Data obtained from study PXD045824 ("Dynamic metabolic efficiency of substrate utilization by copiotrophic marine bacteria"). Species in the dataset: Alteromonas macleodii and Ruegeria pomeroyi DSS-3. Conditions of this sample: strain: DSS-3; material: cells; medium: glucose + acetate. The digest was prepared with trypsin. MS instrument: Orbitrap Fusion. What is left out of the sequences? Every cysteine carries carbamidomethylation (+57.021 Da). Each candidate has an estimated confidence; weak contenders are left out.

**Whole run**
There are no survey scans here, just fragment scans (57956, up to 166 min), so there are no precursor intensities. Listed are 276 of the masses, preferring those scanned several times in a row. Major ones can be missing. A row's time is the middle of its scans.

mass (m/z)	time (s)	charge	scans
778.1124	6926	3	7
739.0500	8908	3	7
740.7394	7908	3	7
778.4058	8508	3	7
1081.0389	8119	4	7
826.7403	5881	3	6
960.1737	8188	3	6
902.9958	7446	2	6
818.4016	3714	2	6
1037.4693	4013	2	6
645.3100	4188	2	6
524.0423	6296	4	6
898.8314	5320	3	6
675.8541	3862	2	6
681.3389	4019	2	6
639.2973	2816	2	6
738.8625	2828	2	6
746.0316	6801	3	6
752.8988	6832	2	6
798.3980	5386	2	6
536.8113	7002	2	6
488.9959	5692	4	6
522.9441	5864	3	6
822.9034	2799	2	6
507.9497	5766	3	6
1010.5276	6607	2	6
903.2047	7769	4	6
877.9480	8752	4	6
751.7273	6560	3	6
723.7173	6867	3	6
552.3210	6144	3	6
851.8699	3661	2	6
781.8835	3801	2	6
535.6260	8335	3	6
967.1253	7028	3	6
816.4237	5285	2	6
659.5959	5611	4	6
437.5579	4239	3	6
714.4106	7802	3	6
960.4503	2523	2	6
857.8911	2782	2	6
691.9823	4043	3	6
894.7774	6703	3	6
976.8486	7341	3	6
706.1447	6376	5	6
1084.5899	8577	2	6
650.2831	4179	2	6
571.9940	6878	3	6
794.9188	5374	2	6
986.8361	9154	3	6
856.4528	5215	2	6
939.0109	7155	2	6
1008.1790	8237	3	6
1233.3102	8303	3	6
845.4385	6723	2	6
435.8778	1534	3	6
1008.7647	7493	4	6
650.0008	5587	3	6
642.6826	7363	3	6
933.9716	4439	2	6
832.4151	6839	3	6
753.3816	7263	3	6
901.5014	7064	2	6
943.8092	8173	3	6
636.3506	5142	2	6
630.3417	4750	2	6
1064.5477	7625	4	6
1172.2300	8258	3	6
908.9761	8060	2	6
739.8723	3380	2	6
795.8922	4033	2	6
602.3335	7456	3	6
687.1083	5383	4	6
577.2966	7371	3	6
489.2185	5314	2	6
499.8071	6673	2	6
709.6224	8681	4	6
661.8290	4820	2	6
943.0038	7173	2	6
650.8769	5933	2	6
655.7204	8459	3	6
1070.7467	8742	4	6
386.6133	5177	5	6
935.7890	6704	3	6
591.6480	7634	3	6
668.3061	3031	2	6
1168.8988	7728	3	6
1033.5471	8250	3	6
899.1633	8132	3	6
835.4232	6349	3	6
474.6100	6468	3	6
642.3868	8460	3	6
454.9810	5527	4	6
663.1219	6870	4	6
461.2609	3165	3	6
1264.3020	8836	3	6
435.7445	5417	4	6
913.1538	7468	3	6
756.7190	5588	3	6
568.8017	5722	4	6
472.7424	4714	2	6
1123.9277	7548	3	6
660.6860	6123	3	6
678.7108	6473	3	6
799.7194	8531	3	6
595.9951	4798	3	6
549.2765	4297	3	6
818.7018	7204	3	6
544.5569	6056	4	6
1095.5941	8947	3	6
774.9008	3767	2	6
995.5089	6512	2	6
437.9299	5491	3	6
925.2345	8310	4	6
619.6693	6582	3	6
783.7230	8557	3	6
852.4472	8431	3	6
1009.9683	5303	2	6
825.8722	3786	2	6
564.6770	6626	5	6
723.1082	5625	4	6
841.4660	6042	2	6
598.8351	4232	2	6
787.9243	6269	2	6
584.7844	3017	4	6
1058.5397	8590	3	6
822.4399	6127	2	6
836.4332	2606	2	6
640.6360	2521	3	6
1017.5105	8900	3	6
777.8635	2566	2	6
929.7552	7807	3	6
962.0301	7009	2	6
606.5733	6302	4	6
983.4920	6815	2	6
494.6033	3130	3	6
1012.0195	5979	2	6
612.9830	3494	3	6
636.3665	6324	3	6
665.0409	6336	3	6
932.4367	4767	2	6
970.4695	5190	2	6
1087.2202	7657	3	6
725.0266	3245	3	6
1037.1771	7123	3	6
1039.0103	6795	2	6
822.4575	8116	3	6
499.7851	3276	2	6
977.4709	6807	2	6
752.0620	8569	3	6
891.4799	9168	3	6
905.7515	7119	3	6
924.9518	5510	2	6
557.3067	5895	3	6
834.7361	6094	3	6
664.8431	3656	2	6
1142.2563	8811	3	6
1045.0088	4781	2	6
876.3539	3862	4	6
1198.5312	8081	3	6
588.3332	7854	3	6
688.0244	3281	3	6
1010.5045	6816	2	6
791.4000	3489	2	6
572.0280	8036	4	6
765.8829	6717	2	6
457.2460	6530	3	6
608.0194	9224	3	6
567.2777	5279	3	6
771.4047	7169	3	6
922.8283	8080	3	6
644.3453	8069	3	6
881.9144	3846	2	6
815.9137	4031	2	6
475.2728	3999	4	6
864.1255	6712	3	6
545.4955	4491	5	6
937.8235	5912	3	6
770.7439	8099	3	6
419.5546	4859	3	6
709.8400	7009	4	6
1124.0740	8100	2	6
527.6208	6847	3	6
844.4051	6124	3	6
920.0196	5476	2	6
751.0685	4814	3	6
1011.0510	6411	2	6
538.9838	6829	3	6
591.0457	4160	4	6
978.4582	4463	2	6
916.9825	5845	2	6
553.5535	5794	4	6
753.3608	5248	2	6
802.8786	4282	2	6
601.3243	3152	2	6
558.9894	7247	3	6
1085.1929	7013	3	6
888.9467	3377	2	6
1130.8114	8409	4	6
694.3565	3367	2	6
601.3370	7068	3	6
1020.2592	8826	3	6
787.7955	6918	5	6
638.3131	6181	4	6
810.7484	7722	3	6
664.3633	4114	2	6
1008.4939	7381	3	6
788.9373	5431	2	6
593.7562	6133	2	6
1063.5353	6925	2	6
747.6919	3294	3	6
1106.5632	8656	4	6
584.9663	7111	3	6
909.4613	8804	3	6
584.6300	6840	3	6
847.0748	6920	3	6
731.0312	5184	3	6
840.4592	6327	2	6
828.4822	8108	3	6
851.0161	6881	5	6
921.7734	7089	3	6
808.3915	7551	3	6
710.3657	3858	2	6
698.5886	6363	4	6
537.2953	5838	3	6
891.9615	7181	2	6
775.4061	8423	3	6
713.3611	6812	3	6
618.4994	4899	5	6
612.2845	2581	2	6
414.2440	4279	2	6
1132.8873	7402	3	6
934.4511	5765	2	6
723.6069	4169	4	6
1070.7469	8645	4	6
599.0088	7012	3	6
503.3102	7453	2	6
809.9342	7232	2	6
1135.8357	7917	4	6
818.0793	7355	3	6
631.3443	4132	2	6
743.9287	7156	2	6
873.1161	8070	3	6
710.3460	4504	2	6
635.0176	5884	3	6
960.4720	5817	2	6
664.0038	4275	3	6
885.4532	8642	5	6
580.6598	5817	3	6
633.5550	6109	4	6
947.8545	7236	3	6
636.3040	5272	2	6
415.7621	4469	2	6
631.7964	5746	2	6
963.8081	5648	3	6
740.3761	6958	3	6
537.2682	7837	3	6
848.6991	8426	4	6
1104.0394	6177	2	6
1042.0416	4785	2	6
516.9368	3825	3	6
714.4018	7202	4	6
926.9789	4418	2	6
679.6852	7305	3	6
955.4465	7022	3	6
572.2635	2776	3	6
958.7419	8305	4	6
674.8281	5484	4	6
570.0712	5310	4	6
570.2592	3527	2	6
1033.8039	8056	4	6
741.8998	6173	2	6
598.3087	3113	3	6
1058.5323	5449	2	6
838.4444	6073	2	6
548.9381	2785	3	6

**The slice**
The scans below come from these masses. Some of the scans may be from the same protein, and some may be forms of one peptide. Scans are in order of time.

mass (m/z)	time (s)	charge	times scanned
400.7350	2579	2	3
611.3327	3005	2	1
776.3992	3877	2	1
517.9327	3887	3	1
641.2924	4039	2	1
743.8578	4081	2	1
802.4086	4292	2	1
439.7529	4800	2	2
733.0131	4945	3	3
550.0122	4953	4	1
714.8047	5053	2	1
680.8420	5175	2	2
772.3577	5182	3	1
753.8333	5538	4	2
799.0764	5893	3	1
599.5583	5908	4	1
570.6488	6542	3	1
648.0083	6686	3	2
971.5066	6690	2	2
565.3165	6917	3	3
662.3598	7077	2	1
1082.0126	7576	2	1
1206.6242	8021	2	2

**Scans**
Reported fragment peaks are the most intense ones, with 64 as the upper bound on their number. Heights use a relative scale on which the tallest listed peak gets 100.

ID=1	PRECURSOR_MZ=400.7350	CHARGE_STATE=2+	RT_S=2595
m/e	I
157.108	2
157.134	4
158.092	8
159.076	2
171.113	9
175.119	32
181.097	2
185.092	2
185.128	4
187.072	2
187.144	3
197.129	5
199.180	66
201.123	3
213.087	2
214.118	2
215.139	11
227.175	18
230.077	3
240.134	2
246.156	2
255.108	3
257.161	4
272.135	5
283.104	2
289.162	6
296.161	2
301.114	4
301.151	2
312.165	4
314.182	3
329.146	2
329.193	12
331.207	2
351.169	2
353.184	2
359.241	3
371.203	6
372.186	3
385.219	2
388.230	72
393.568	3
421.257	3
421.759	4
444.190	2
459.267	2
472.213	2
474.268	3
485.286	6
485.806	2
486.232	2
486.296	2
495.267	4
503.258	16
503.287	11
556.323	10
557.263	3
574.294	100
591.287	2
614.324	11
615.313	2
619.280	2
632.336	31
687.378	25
Candidate: LLADGGVR [99%]
Source protein: Glutamate synthase, small subunit (gltD, Q5LLZ4)
Annotation: 175.119 is y1; 331.207 is y3; 388.230 is y4; 503.258 is y5; 574.294 is y6; 687.378 is y7; 227.175 is b2; 157.108 is y1-H2O; 158.092 is y1-NH3; 257.161 is y2-NH3; 314.182 is y3-NH3; 371.203 is y4-NH3; 486.232 is y5-NH3; 557.263 is y6-NH3; 199.180 is a2; 157.134 is int LA-CO; 159.076 is int AD-CO; 185.128 is int LA; 187.072 is int AD; 214.118 is int GGV; 230.077 is int DGG; 301.114 is int ADGG; 329.146 is int DGGV

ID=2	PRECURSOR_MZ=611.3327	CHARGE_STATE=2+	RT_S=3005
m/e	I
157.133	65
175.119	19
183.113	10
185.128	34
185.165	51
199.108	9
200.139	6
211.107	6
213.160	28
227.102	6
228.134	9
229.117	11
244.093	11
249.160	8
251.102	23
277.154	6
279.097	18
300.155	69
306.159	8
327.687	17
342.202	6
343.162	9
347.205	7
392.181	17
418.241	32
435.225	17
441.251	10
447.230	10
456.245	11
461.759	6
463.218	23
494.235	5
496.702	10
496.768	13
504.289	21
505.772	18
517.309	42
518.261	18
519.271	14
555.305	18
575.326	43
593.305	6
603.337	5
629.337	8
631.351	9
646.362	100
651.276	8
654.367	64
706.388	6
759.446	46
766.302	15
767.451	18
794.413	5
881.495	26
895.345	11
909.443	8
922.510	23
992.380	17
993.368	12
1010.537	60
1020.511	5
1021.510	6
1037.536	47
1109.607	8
Candidate: AIDYLAASNRK [99%]
Source protein: Glutamate synthase, small subunit (gltD, Q5LLZ4)
Annotation: 504.289 is y4; 575.326 is y5; 646.362 is y6; 759.446 is y7; 922.510 is y8; 461.759 is y8²⁺; 1037.536 is y9; 519.271 is y9²⁺; 185.128 is b2; 300.155 is b3; 463.218 is b4; 1020.511 is y9-NH3; 157.133 is a2; 435.225 is a4; 392.181 is int IDY; 1021.510 is y9-NH3 iso1
Likely also present: IVENLHVATAR/2 at m/z 611.85, with 175.119 is y1; 213.160 is b2; 342.202 is b3; 347.205 is y3; 418.241 is y4; 456.245 is b4; 517.309 is y5; 654.367 is y6; 706.388 is b6; 767.451 is y7; 881.495 is y8; 1010.537 is y9; 1109.607 is y10

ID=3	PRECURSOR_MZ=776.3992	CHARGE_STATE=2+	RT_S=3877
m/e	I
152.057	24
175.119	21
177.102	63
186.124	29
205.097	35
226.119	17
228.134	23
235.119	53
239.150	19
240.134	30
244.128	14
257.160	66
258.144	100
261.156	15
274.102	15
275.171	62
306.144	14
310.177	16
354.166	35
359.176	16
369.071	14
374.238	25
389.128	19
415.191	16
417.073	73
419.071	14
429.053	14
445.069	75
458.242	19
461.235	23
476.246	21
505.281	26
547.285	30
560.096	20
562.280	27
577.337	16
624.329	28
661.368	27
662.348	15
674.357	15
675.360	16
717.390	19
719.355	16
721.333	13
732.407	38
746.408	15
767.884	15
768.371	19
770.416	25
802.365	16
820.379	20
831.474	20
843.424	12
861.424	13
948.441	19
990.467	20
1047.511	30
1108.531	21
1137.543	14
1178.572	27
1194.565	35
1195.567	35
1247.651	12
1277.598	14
Candidate: GFTGDDKVAGVMVQK [90%]
Source protein: Glutamate synthase, small subunit (gltD, Q5LLZ4)
Annotation: 275.171 is y2; 374.238 is y3; 505.281 is y4; 661.368 is y6; 732.407 is y7; 831.474 is y8; 674.357 is y13²⁺; 205.097 is b2; 306.144 is b3; 820.379 is b8; 948.441 is b10; 1047.511 is b11; 257.160 is y2-H2O; 258.144 is y2-NH3; 802.365 is b8-H2O; 177.102 is a2; 767.884 is parent-NH3²⁺; 228.134 is int VAG; 274.102 is int TGD; 359.176 is int MVQ; 389.128 is int TGDD; 458.242 is int VMVQ

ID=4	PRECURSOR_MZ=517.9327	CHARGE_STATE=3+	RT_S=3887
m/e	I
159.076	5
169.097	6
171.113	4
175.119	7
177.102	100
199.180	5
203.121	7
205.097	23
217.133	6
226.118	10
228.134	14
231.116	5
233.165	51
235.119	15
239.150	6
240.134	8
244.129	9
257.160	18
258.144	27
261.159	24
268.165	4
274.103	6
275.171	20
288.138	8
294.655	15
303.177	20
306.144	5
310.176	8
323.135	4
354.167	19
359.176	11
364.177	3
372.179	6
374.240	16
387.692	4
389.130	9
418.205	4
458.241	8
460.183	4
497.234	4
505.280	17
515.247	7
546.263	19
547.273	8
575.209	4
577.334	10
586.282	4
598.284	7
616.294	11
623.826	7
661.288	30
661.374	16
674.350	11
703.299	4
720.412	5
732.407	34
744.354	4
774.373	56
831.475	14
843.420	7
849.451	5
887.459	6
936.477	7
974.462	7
The same neutral mass as scan 3, in a different charge state and at about the same time. The peaks in common include that scan's b3, y2, y3, y4, y6, y7, y8 and y13²⁺.
Candidate: GFTGDDKVAGVMVQK [99%]
Source protein: Glutamate synthase, small subunit (gltD, Q5LLZ4)
Annotation: 275.171 is y2; 374.240 is y3; 505.280 is y4; 661.374 is y6; 732.407 is y7; 831.475 is y8; 623.826 is y12²⁺; 674.350 is y13²⁺; 205.097 is b2; 306.144 is b3; 257.160 is y2-H2O; 258.144 is y2-NH3; 288.138 is b3-H2O; 460.183 is b5-H2O; 575.209 is b6-H2O; 703.299 is b7-H2O; 177.102 is a2; 228.134 is int VAG; 274.103 is int TGD; 359.176 is int MVQ; 389.130 is int TGDD; 458.241 is int VMVQ

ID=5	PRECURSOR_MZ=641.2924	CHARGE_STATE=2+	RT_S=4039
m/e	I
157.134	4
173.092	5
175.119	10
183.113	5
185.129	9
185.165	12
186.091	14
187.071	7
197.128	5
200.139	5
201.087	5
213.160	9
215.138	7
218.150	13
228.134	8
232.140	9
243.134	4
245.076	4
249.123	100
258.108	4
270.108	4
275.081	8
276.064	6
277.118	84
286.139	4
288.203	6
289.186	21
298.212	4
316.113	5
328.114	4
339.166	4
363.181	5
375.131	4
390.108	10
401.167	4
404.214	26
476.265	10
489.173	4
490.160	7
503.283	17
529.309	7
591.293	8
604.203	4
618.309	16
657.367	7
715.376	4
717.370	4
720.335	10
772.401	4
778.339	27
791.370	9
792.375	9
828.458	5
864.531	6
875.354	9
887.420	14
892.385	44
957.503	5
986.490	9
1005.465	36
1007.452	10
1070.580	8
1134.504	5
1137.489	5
Candidate: FELNCDVDAAK [99%]
Source protein: Glutamate synthase, small subunit (gltD, Q5LLZ4)
Annotation: 218.150 is y2; 289.186 is y3; 404.214 is y4; 503.283 is y5; 618.309 is y6; 778.339 is y7; 892.385 is y8; 1005.465 is y9; 1134.504 is y10; 277.118 is b2; 200.139 is y2-H2O; 875.354 is y8-NH3; 249.123 is a2; 187.071 is int DA; 215.138 is int EL-CO; 228.134 is int LN; 243.134 is int EL; 258.108 is int DAA; 275.081 is int NC; 276.064 is int CD; 286.139 is int VDA; 375.131 is int CDV; 390.108 is int NCD; 401.167 is int DVDA; 489.173 is int NCDV; 490.160 is int CDVD
Likely also present: AAEDTAEDLMGR/2 at m/z 639.78, with 175.119 is y1; 232.140 is y2; 363.181 is y3; 476.265 is y4; 591.293 is y5; 720.335 is y6; 791.370 is y7; 1007.452 is y9

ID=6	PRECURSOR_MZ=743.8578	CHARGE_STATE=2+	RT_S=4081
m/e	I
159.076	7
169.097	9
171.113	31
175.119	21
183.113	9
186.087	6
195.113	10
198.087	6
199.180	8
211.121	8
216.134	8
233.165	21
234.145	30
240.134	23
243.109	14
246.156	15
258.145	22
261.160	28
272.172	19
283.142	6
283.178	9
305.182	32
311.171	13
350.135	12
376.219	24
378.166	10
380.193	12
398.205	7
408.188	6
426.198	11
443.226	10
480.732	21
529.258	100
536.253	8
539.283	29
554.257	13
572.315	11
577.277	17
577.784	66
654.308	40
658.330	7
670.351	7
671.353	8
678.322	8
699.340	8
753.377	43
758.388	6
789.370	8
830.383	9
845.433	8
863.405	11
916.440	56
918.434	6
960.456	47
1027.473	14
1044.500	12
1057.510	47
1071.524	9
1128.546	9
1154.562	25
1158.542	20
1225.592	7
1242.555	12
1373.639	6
Candidate: LGSANQYVDYAASK [90%]
Source protein: Oxidoreductase, short chain dehydrogenase/reductase family (SPO2842, Q5LPK6)
Annotation: 234.145 is y2; 305.182 is y3; 376.219 is y4; 539.283 is y5; 654.308 is y6; 753.377 is y7; 916.440 is y8; 1044.500 is y9; 1158.542 is y10; 1373.639 is y13; 171.113 is b2; 258.145 is b3; 443.226 is b5; 216.134 is y2-H2O; 1027.473 is y9-NH3; 240.134 is b3-H2O; 311.171 is b4-H2O; 426.198 is b5-NH3; 554.257 is b6-NH3; 350.135 is int DYA; 378.166 is int YVD
Likely also present: IGADGPECLSNVPR/2 at m/z 742.86, with 175.119 is y1; 272.172 is y2; 572.315 is y5; 845.433 is y7; 1071.524 is y9; 1128.546 is y10

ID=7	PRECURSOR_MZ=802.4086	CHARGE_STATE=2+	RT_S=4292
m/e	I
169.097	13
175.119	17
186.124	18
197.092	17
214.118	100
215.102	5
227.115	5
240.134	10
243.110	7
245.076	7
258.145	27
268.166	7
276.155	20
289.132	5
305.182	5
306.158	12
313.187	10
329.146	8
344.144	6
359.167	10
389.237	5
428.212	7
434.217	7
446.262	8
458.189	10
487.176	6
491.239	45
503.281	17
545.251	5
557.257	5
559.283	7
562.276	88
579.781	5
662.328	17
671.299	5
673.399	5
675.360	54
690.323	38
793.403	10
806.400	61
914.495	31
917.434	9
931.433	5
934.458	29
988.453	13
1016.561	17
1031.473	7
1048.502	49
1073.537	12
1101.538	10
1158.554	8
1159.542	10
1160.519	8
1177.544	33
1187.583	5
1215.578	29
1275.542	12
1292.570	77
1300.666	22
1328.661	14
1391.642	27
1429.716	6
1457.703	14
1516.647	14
Candidate: SRDLSMPGSGLGGIEK [99%]
Source protein: Glutamate synthase, small subunit (gltD, Q5LLZ4)
Annotation: 276.155 is y2; 389.237 is y3; 446.262 is y4; 503.281 is y5; 914.495 is y10; 359.167 is b3; 559.283 is b5; 690.323 is b6; 931.433 is b9; 988.453 is b10; 1101.538 is b11; 1158.554 is b12; 579.781 is b12²⁺; 1215.578 is b13; 1328.661 is b14; 1457.703 is b15; 258.145 is y2-H2O; 227.115 is b2-NH3; 662.328 is a6; 1073.537 is a11; 1187.583 is a13; 1300.666 is a14; 1429.716 is a15; 793.403 is parent-H2O²⁺
Likely also present: VNVDENQMIAGQMR/2 at m/z 802.88, with 175.119 is y1; 214.118 is b2; 306.158 is y2; 313.187 is b3; 428.212 is b4; 434.217 is y3; 491.239 is y4; 557.257 is b5; 562.276 is y5; 671.299 is b6; 675.360 is y6; 806.400 is y7; 934.458 is y8; 1048.502 is y9; 1177.544 is y10; 1292.570 is y11; 1391.642 is y12

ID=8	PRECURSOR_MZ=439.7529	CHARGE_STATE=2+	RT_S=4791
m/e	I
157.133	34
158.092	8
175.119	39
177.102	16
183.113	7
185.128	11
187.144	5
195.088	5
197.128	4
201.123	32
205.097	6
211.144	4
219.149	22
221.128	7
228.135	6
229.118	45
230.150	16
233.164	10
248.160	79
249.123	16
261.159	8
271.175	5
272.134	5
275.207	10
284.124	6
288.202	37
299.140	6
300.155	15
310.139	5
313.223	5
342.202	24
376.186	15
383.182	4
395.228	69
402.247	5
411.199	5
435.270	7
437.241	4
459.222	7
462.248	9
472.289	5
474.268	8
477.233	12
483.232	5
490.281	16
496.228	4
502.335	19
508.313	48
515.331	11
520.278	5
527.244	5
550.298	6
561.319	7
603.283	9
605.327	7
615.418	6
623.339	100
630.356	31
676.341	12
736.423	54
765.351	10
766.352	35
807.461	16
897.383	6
Candidate: AAIDIFTK [99%]
Source protein: Oxidoreductase, short chain dehydrogenase/reductase family (SPO2842, Q5LPK6)
Annotation: 248.160 is y2; 395.228 is y3; 508.313 is y4; 623.339 is y5; 736.423 is y6; 807.461 is y7; 230.150 is y2-H2O; 605.327 is y5-H2O; 300.155 is int AID; 342.202 is int IDI; 376.186 is int DIF; 477.233 is int DIFT

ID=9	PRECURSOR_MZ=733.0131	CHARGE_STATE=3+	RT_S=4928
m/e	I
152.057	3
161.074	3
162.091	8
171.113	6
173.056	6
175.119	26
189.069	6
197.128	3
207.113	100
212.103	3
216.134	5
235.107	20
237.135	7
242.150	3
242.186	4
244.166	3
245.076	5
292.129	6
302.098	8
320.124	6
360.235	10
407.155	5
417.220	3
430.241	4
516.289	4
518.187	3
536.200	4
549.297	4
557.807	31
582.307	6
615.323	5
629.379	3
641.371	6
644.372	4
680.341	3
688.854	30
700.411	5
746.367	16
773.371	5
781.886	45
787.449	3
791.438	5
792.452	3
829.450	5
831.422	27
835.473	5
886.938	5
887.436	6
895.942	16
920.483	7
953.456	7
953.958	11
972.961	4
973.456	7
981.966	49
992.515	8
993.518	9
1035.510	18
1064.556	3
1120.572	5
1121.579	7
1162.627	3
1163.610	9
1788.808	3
Candidate: SFGDEVADFDNGRLNAEGKR [99%]
Source protein: Glutamate synthase, small subunit (gltD, Q5LLZ4)
Annotation: 175.119 is y1; 360.235 is y3; 787.449 is y7; 557.807 is y10²⁺; 615.323 is y11²⁺; 688.854 is y12²⁺; 746.367 is y13²⁺; 781.886 is y14²⁺; 831.422 is y15²⁺; 895.942 is y16²⁺; 953.456 is y17²⁺; 981.966 is y18²⁺; 235.107 is b2; 292.129 is b3; 407.155 is b4; 536.200 is b5; 549.297 is y10-NH3²⁺; 680.341 is y12-NH3²⁺; 773.371 is y14-NH3²⁺; 886.938 is y16-H2O²⁺; 887.436 is y16-NH3²⁺; 972.961 is y18-H2O²⁺; 973.456 is y18-NH3²⁺; 518.187 is b5-H2O; 207.113 is a2; 173.056 is int GD; 245.076 is int DE; 302.098 is int GDE; 320.124 is int FGD; 953.958 is y17²⁺ iso1
Likely also present: LGATGAYEAIVNQR/2 at m/z 731.89, with 171.113 is b2; 242.150 is b3; 417.220 is y3; 516.289 is y4; 700.411 is y6; 829.450 is y7; 992.515 is y8; 1120.572 is y10

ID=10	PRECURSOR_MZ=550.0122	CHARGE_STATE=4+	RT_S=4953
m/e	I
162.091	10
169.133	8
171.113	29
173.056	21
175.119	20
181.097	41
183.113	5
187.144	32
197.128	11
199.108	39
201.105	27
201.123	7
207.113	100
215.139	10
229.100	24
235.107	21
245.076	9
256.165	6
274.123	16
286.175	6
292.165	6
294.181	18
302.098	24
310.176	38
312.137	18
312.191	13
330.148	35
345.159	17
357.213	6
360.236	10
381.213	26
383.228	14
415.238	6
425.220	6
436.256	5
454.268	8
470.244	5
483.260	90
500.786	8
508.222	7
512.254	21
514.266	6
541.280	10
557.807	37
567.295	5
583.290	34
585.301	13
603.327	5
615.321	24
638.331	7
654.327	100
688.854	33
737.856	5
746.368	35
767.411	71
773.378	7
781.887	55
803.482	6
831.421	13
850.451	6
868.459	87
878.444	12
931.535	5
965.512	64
Same neutral mass as scan 9, at another charge and at about the same time. The peaks in common include scan 9's y1, y3, y10²⁺, y11²⁺, y12²⁺, y13²⁺, y14²⁺ and y15²⁺.
Candidate: SFGDEVADFDNGRLNAEGKR [99%]
Source protein: Glutamate synthase, small subunit (gltD, Q5LLZ4)
Annotation: 175.119 is y1; 360.236 is y3; 500.786 is y9²⁺; 557.807 is y10²⁺; 615.321 is y11²⁺; 688.854 is y12²⁺; 746.368 is y13²⁺; 781.887 is y14²⁺; 831.421 is y15²⁺; 235.107 is b2; 737.856 is y13-NH3²⁺; 773.378 is y14-NH3²⁺; 207.113 is a2; 302.098 is int GDE
Likely also present: MPTIAAMAYK/2 at m/z 548.78, with 229.100 is b2; 310.176 is y2; 330.148 is b3; 381.213 is y3; 512.254 is y4; 514.266 is b5; 583.290 is y5; 654.327 is y6; 767.411 is y7; 868.459 is y8; 965.512 is y9

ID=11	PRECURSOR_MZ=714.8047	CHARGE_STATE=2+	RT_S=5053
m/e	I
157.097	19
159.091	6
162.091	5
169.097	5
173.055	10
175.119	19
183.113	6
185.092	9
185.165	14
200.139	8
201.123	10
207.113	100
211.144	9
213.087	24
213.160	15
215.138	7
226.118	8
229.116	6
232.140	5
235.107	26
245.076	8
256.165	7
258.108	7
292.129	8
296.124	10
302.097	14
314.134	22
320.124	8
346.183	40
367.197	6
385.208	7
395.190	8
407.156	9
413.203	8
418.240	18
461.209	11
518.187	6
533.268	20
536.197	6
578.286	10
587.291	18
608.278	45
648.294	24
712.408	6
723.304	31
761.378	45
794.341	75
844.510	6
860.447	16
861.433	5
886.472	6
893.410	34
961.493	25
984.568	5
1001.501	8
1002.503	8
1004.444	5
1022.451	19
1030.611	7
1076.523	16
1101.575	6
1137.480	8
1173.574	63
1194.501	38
Compared with scan 9, the neutral mass is about 768.42 Da lighter. Shared peaks include scan 9's b2, b3, b4, b5 and y1.
Candidate: SFGDEVADFDNGR [99%]
Source protein: Glutamate synthase, small subunit (gltD, Q5LLZ4)
Annotation: 175.119 is y1; 232.140 is y2; 346.183 is y3; 461.209 is y4; 608.278 is y5; 723.304 is y6; 794.341 is y7; 893.410 is y8; 1022.451 is y9; 1137.480 is y10; 1194.501 is y11; 235.107 is b2; 292.129 is b3; 407.156 is b4; 536.197 is b5; 1004.444 is y9-H2O; 518.187 is b5-H2O; 207.113 is a2; 173.055 is int GD; 201.123 is int EV-CO; 229.116 is int EV; 245.076 is int DE; 302.097 is int GDE; 320.124 is int FGD

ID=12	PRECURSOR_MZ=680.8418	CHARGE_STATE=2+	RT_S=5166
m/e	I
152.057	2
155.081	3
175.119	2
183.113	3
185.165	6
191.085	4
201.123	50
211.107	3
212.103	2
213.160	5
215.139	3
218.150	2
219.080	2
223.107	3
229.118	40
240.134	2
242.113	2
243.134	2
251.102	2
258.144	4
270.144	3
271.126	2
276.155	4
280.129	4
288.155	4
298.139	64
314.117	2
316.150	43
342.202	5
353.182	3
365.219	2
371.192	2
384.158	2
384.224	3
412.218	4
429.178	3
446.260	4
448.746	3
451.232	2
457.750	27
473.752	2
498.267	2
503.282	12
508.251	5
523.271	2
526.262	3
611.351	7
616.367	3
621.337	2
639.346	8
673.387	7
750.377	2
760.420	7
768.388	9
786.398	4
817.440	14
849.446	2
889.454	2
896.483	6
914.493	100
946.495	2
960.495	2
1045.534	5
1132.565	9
Relative to scan 7, the neutral mass is about 243.13 Da lighter. The peaks in common include scan 7's y2, y4, y5 and y10. Moved by the same mass: that scan's b5 to 316.150 (b3 here).
Candidate: DLSMPGSGLGGIEK [99%]
Source protein: Glutamate synthase, small subunit (gltD, Q5LLZ4)
Annotation: 276.155 is y2; 446.260 is y4; 503.282 is y5; 616.367 is y6; 673.387 is y7; 760.420 is y8; 817.440 is y9; 914.493 is y10; 457.750 is y10²⁺; 1045.534 is y11; 523.271 is y11²⁺; 1132.565 is y12; 229.118 is b2; 316.150 is b3; 258.144 is y2-H2O; 896.483 is y10-H2O; 448.746 is y10-H2O²⁺; 211.107 is b2-H2O; 298.139 is b3-H2O; 429.178 is b4-H2O; 201.123 is a2; 288.155 is a3; 155.081 is int PG; 191.085 is int SM-CO; 215.139 is int IE-CO; 219.080 is int SM; 242.113 is int PGS; 243.134 is int IE; 412.218 is int PGSGL
Likely also present: LVEIMAGKKPHTPALDAPNQELFAK/4 at m/z 680.37, with 213.160 is b2; 218.150 is y2; 342.202 is b3; 365.219 is y3; 849.446 is y7; 946.495 is y8

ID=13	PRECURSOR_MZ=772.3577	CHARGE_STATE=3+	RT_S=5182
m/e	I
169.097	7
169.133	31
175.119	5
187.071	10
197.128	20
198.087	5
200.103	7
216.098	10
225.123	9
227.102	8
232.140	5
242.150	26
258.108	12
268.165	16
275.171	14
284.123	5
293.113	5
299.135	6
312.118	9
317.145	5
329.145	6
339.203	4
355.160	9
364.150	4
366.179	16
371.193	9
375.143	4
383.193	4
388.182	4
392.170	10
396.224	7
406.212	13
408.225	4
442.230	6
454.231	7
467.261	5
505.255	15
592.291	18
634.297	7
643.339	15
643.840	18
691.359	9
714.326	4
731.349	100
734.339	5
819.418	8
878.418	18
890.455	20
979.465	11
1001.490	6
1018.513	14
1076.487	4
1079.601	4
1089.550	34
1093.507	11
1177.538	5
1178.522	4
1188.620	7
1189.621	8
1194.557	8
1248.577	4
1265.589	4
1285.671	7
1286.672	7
Candidate: LQEAYETSQATNTFPEICGR [99%]
Source protein: Glutamate synthase, small subunit (gltD, Q5LLZ4)
Annotation: 175.119 is y1; 232.140 is y2; 392.170 is y3; 505.255 is y4; 634.297 is y5; 731.349 is y6; 366.179 is y6²⁺; 878.418 is y7; 979.465 is y8; 1093.507 is y9; 1194.557 is y10; 1265.589 is y11; 242.150 is b2; 371.193 is b3; 442.230 is b4; 734.339 is b6; 375.143 is y3-NH3; 714.326 is y6-NH3; 1076.487 is y9-NH3; 1177.538 is y10-NH3; 1248.577 is y11-NH3; 225.123 is b2-NH3; 198.087 is int SQ-H2O; 200.103 is int QA; 216.098 is int SQ; 227.102 is int PE; 293.113 is int YE; 299.135 is int TSQ-H2O; 317.145 is int TSQ; 329.145 is int QEA; 364.150 is int EAY; 388.182 is int TSQA
Likely also present: ADAPVAQAQVWMGAK/2 at m/z 771.89, with 187.071 is b2; 258.108 is b3; 275.171 is y3; 355.160 is b4; 406.212 is y4; 454.231 is b5; 592.291 is y5; 691.359 is y6; 819.418 is y7; 890.455 is y8; 1018.513 is y9; 1089.550 is y10; 1188.620 is y11; 1285.671 is y12

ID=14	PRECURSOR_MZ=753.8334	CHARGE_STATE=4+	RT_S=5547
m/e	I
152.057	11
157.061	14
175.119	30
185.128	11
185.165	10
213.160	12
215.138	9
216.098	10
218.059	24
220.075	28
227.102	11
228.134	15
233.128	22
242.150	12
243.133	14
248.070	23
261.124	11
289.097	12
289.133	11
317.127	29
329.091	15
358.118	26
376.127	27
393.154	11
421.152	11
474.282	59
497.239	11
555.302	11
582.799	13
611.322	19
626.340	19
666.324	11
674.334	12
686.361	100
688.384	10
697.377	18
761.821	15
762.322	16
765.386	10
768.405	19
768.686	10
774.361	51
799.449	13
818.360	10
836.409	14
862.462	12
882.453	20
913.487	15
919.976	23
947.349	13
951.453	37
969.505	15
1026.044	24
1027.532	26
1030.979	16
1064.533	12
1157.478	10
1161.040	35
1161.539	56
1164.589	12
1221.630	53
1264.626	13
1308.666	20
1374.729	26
Candidate: CSQCGVPYCQTHCPLHNNIPDWLR [99%]
Source protein: Glutamate synthase, small subunit (gltD, Q5LLZ4)
Annotation: 175.119 is y1; 474.282 is y3; 686.361 is y5; 799.449 is y6; 913.487 is y7; 1027.532 is y8; 1164.589 is y9; 582.799 is y9²⁺; 1374.729 is y11; 836.409 is y13²⁺; 1030.979 is y16²⁺; 1161.040 is y18²⁺; 774.361 is y18³⁺; 248.070 is b2; 376.127 is b3; 358.118 is b3-H2O; 220.075 is a2; 317.127 is int CGV; 421.152 is int PYC; 1161.539 is y18²⁺ iso1
Likely also present: QASGLGVVQLSPELNAAAATHAR/3 at m/z 754.40, with 555.302 is y5; 626.340 is y6; 697.377 is y7; 768.405 is y8; 882.453 is y9; 1221.630 is y12; 1308.666 is y13

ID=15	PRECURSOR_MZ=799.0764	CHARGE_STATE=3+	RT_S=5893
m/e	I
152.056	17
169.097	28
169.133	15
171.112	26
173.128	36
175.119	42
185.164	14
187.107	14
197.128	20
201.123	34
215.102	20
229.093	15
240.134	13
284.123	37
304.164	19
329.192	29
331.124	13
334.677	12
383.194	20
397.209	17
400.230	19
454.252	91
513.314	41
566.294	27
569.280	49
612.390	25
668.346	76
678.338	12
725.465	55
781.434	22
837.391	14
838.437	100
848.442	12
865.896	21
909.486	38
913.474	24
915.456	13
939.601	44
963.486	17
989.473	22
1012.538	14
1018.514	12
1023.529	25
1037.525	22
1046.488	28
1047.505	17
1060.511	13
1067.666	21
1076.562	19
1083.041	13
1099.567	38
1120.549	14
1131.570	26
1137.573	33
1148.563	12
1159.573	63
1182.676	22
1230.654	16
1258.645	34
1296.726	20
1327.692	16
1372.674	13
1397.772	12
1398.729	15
Candidate: VDEGFGRLDGLVNNAGIVDHAAR [99%]
Source protein: Oxidoreductase, short chain dehydrogenase/reductase family (SPO2842, Q5LPK6)
Annotation: 175.119 is y1; 454.252 is y4; 569.280 is y5; 668.346 is y6; 334.677 is y6²⁺; 781.434 is y7; 909.486 is y9; 1023.529 is y10; 1137.573 is y11; 1148.563 is y22²⁺; 215.102 is b2; 989.473 is b9; 1046.488 is b10; 1159.573 is b11; 1258.645 is b12; 1372.674 is b13; 1120.549 is y11-NH3; 678.338 is b13-NH3²⁺; 187.107 is a2; 1131.570 is a11; 171.112 is int GL; 229.093 is int NN

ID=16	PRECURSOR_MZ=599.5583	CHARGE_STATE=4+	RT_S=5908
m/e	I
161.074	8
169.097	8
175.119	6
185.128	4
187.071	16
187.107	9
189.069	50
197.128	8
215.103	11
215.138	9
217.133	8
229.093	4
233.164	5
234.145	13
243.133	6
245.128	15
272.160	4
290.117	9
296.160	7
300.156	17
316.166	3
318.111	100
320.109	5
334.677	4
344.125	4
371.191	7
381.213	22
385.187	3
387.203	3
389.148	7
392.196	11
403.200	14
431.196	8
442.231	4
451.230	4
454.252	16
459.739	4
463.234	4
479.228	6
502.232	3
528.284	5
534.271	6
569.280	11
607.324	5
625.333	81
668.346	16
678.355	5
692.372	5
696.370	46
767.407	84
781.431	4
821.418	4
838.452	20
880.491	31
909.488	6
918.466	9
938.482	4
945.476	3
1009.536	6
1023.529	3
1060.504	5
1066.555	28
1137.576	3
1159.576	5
The same neutral mass as scan 15, at another charge and at about the same time. The peaks in common include that scan's y4, y5, y6, y6²⁺, y7, y9, y10 and y11.
Candidate: VDEGFGRLDGLVNNAGIVDHAAR [90%]
Source protein: Oxidoreductase, short chain dehydrogenase/reductase family (SPO2842, Q5LPK6)
Annotation: 175.119 is y1; 454.252 is y4; 569.280 is y5; 668.346 is y6; 334.677 is y6²⁺; 781.431 is y7; 838.452 is y8; 909.488 is y9; 1023.529 is y10; 1137.576 is y11; 215.103 is b2; 1159.576 is b11; 821.418 is y8-NH3; 187.107 is a2
Likely also present: MGEIAAPFFSK/2 at m/z 599.30, with 189.069 is b2; 234.145 is y2; 318.111 is b3; 381.213 is y3; 431.196 is b4; 502.232 is b5; 528.284 is y4; 625.333 is y5; 696.370 is y6; 767.407 is y7; 880.491 is y8; 1009.536 is y9; 1066.555 is y10

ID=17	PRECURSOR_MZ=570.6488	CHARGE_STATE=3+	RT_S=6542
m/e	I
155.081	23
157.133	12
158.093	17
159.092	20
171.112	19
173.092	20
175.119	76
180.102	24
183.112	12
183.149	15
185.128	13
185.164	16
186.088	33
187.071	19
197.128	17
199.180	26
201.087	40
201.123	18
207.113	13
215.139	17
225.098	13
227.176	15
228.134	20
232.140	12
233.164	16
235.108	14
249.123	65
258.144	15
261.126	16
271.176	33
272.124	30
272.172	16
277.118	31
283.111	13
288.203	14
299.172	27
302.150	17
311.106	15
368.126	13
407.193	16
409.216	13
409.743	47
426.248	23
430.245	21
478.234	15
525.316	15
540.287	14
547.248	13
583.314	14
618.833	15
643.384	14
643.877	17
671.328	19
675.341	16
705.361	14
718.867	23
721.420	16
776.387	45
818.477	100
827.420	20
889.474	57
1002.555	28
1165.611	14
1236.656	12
Candidate: AGGLLM(ox)YGIPGFKLEK [90%]
Source protein: Glutamate synthase, small subunit (gltD, Q5LLZ4)
Annotation: 721.420 is y6; 818.477 is y7; 409.743 is y7²⁺; 186.088 is b3; 299.172 is b4; 258.144 is y2-H2O; 158.093 is a3; 271.176 is a4

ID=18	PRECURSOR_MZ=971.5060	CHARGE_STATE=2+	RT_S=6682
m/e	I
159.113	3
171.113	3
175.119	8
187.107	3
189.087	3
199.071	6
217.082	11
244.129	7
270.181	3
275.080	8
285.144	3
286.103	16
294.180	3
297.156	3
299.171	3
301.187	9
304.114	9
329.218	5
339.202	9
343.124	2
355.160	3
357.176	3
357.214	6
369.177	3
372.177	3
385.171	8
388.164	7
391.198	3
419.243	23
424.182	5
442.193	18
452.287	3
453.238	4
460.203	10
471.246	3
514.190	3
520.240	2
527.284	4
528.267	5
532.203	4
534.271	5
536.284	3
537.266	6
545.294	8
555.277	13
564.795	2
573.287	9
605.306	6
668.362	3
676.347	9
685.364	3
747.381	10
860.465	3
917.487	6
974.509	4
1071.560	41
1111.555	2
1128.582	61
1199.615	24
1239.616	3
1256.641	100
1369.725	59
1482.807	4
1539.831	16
Candidate: SESVGIIGAGPGGLAAADMLR [99%]
Source protein: Glutamate synthase, small subunit (gltD, Q5LLZ4)
Annotation: 175.119 is y1; 419.243 is y3; 534.271 is y4; 605.306 is y5; 676.347 is y6; 747.381 is y7; 860.465 is y8; 917.487 is y9; 974.509 is y10; 1071.560 is y11; 536.284 is y11²⁺; 1128.582 is y12; 564.795 is y12²⁺; 1199.615 is y13; 1256.641 is y14; 1369.725 is y15; 685.364 is y15²⁺; 1482.807 is y16; 1539.831 is y17; 217.082 is b2; 304.114 is b3; 460.203 is b5; 573.287 is b6; 527.284 is y11-H2O²⁺; 1111.555 is y12-NH3; 1239.616 is y14-NH3; 199.071 is b2-H2O; 286.103 is b3-H2O; 385.171 is b4-H2O; 442.193 is b5-H2O; 555.277 is b6-H2O; 668.362 is b7-H2O; 189.087 is a2; 545.294 is a6; 159.113 is int SV-CO; 171.113 is int GI; 187.107 is int SV; 244.129 is int SVG; 270.181 is int VGI; 299.171 is int IGAG; 357.214 is int SVGI

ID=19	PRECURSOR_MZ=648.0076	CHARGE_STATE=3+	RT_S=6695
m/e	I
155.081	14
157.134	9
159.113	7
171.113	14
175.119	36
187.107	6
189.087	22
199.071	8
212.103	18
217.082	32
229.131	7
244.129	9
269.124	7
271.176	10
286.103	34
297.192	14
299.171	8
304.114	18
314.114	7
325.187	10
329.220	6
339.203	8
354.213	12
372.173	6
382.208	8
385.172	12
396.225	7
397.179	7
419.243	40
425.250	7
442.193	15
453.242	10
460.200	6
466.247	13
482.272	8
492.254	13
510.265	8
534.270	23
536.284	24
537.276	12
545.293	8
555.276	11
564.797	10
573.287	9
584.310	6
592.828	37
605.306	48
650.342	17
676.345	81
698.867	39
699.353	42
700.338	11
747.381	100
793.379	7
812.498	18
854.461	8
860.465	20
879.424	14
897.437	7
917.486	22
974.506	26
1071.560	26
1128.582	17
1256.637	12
The same neutral mass as scan 18, at another charge and at about the same time. Shared peaks include scan 18's y8, y9, y10, y11, y11²⁺, y12, y12²⁺ and y14.
Candidate: SESVGIIGAGPGGLAAADMLR [99%]
Source protein: Glutamate synthase, small subunit (gltD, Q5LLZ4)
Annotation: 175.119 is y1; 419.243 is y3; 534.270 is y4; 605.306 is y5; 676.345 is y6; 747.381 is y7; 860.465 is y8; 917.486 is y9; 974.506 is y10; 1071.560 is y11; 536.284 is y11²⁺; 1128.582 is y12; 564.797 is y12²⁺; 1256.637 is y14; 217.082 is b2; 304.114 is b3; 460.200 is b5; 573.287 is b6; 271.176 is y2-NH3; 854.461 is y19-H2O²⁺; 199.071 is b2-H2O; 286.103 is b3-H2O; 385.172 is b4-H2O; 442.193 is b5-H2O; 555.276 is b6-H2O; 189.087 is a2; 545.293 is a6; 155.081 is int GP; 159.113 is int SV-CO; 171.113 is int GI; 187.107 is int SV; 212.103 is int GPG; 244.129 is int SVG; 269.124 is int GPGG; 299.171 is int IGAG; 325.187 is int PGGL; 396.225 is int PGGLA

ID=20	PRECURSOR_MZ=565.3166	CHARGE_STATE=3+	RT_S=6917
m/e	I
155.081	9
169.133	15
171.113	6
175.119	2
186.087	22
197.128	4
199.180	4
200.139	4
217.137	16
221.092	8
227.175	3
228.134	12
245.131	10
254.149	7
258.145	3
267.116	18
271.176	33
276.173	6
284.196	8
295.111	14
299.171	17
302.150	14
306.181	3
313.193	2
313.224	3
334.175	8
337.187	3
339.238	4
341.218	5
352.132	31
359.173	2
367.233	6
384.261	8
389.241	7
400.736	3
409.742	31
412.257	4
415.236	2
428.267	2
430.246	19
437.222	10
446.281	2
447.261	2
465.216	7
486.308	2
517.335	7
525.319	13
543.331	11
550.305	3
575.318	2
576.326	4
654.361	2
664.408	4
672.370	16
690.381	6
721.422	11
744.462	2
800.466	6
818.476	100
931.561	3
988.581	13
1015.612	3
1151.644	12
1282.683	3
Relative to scan 17, the neutral mass is about 16.00 Da lighter. The peaks in common include that scan's b3, b4, y6, y7 and y7²⁺.
Candidate: AGGLLMYGIPGFKLEK [99%]
Source protein: Glutamate synthase, small subunit (gltD, Q5LLZ4)
Annotation: 389.241 is y3; 517.335 is y4; 664.408 is y5; 721.422 is y6; 818.476 is y7; 409.742 is y7²⁺; 931.561 is y8; 988.581 is y9; 1151.644 is y10; 576.326 is y10²⁺; 1282.683 is y11; 186.087 is b3; 299.171 is b4; 412.257 is b5; 258.145 is y2-H2O; 800.466 is y7-H2O; 400.736 is y7-H2O²⁺; 271.176 is a4; 384.261 is a5; 155.081 is int PG; 171.113 is int GL; 199.180 is int LL-CO; 217.137 is int LM-CO; 221.092 is int YG; 227.175 is int LL; 228.134 is int GGL; 245.131 is int LM; 267.116 is int MY-CO; 284.196 is int GLL; 295.111 is int MY; 302.150 is int PGF; 334.175 is int YGI; 341.218 is int GGLL; 352.132 is int MYG; 415.236 is int GLLM; 430.246 is int PGFK; 465.216 is int LMYG; 543.331 is int PGFKL; 672.370 is int PGFKLE

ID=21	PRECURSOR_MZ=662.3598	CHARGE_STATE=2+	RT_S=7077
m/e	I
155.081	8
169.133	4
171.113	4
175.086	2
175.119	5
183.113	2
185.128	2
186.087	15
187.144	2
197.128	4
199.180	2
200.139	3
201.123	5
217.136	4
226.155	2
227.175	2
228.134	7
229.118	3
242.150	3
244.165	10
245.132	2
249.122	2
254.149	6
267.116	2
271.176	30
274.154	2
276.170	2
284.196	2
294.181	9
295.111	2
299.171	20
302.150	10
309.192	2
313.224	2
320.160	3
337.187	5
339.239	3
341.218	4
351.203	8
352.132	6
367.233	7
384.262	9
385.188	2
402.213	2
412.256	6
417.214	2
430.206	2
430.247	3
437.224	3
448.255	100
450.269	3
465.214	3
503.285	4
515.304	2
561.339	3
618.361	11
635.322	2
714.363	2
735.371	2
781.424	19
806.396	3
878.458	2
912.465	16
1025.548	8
Compared with scan 20, this peptide measures about 370.22 Da lighter. The peaks in common include scan 20's b3, b4 and b5. Moved by the same mass: that scan's y5 to 294.181 (y2 here), y6 to 351.203 (y3 here), y7 to 448.255 (y4 here), y8 to 561.339 (y5 here), y9 to 618.361 (y6 here).
Candidate: AGGLLMYGIPGFK [99%]
Source protein: Glutamate synthase, small subunit (gltD, Q5LLZ4)
Annotation: 294.181 is y2; 351.203 is y3; 448.255 is y4; 561.339 is y5; 618.361 is y6; 781.424 is y7; 912.465 is y8; 1025.548 is y9; 186.087 is b3; 299.171 is b4; 412.256 is b5; 276.170 is y2-H2O; 430.247 is y4-H2O; 271.176 is a4; 384.262 is a5; 155.081 is int PG; 171.113 is int GL; 199.180 is int LL-CO; 217.136 is int LM-CO; 227.175 is int LL; 228.134 is int GGL; 245.132 is int LM; 267.116 is int MY-CO; 284.196 is int GLL; 295.111 is int MY; 302.150 is int PGF; 341.218 is int GGLL; 352.132 is int MYG; 465.214 is int LMYG

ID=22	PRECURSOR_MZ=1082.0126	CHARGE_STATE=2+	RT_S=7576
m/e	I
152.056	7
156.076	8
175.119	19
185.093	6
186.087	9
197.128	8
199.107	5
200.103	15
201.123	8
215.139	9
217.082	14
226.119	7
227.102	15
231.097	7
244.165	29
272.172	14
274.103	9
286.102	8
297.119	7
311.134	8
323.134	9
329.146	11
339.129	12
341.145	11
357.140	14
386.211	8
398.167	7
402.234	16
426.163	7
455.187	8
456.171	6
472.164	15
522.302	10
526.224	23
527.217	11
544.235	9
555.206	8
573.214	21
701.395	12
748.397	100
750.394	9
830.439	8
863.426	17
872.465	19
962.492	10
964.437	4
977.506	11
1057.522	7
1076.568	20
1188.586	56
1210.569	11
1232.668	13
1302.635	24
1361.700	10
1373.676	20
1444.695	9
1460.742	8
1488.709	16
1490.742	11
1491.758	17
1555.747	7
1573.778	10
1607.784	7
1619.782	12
Candidate: ETQNAEEEGVVFEWLSAPK [99%]
Source protein: Glutamate synthase, small subunit (gltD, Q5LLZ4)
Annotation: 244.165 is y2; 402.234 is y4; 701.395 is y6; 830.439 is y7; 977.506 is y8; 1076.568 is y9; 1232.668 is y11; 1361.700 is y12; 1490.742 is y13; 1619.782 is y14; 231.097 is b2; 544.235 is b5; 341.145 is b3-H2O; 455.187 is b4-H2O; 456.171 is b4-NH3; 526.224 is b5-H2O; 1491.758 is y13 iso1

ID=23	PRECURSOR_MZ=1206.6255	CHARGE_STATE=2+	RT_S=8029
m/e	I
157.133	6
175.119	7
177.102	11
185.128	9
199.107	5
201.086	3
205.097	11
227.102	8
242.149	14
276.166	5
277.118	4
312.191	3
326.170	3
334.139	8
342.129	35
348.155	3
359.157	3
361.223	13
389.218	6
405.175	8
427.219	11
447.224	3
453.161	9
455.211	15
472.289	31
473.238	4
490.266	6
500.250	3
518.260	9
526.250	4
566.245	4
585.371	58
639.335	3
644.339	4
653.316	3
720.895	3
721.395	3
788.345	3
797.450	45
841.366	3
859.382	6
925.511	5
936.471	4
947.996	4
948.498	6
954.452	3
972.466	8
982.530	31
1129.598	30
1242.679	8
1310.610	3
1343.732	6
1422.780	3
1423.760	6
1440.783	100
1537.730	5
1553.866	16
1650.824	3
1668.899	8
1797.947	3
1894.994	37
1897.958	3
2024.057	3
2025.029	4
Candidate: ALGFEPEDLPTLFGQPDLPVTR [99%]
Source protein: Glutamate synthase, small subunit (gltD, Q5LLZ4)
Annotation: 175.119 is y1; 276.166 is y2; 472.289 is y4; 585.371 is y5; 797.450 is y7; 925.511 is y8; 982.530 is y9; 1129.598 is y10; 1242.679 is y11; 1343.732 is y12; 1440.783 is y13; 720.895 is y13²⁺; 1553.866 is y14; 1668.899 is y15; 1797.947 is y16; 1894.994 is y17; 947.996 is y17²⁺; 185.128 is b2; 242.149 is b3; 389.218 is b4; 518.260 is b5; 859.382 is b8; 972.466 is b9; 1422.780 is y13-H2O; 1423.760 is y13-NH3; 500.250 is b5-H2O; 841.366 is b8-H2O; 954.452 is b9-H2O; 157.133 is a2; 361.223 is a4; 490.266 is a5; 177.102 is int GF-CO; 199.107 is int PT; 205.097 is int GF; 227.102 is int EP; 277.118 is int FE; 312.191 is int LPT; 326.170 is int DLP; 334.139 is int GFE; 342.129 is int PED; 427.219 is int DLPT; 447.224 is int LGFE; 455.211 is int PEDL; 644.339 is int PTLFGQ; 653.316 is int PEDLPT; 721.395 is y13²⁺ iso1; 948.498 is y17²⁺ iso1

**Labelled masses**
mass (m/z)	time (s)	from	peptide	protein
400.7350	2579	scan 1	LLADGGVR	gltD
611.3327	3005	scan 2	AIDYLAASNRK	gltD
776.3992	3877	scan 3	GFTGDDKVAGVMVQK	gltD
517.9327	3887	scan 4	GFTGDDKVAGVMVQK	gltD
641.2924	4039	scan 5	FELNCDVDAAK	gltD
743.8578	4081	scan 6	LGSANQYVDYAASK	Oxidoreductase, short chain dehydrogenase/reductase family (Q5LPK6)
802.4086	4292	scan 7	SRDLSMPGSGLGGIEK	gltD
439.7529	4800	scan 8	AAIDIFTK	Oxidoreductase, short chain dehydrogenase/reductase family (Q5LPK6)
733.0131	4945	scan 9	SFGDEVADFDNGRLNAEGKR	gltD
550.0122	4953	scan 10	SFGDEVADFDNGRLNAEGKR	gltD
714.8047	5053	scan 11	SFGDEVADFDNGR	gltD
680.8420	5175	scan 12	DLSMPGSGLGGIEK	gltD
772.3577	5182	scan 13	LQEAYETSQATNTFPEICGR	gltD
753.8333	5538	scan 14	CSQCGVPYCQTHCPLHNNIPDWLR	gltD
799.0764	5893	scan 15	VDEGFGRLDGLVNNAGIVDHAAR	Oxidoreductase, short chain dehydrogenase/reductase family (Q5LPK6)
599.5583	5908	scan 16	VDEGFGRLDGLVNNAGIVDHAAR	Oxidoreductase, short chain dehydrogenase/reductase family (Q5LPK6)
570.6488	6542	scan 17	AGGLLM(ox)YGIPGFKLEK	gltD
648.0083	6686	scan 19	SESVGIIGAGPGGLAAADMLR	gltD
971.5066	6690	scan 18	SESVGIIGAGPGGLAAADMLR	gltD
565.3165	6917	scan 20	AGGLLMYGIPGFKLEK	gltD
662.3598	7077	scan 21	AGGLLMYGIPGFK	gltD
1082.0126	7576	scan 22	ETQNAEEEGVVFEWLSAPK	gltD
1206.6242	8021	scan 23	ALGFEPEDLPTLFGQPDLPVTR	gltD

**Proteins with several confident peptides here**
- Scans 1, 2, 3, 4, 5, 7, 9, 10, 11, 12, 13, 14, 17, 18, 19, 20, 21, 22 and 23: 15 peptides of Glutamate synthase, small subunit (gltD, Q5LLZ4). These scans cover residues 48-71, 78-97, 148-168, 183-198, 207-225, 245-291, 333-366 and 398-419 of its 477 residues.
- Scans 6, 8, 15 and 16: 3 peptides of Oxidoreductase, short chain dehydrogenase/reductase family (SPO2842, Q5LPK6). These scans cover residues 74-96 and 146-167 of its 246 residues.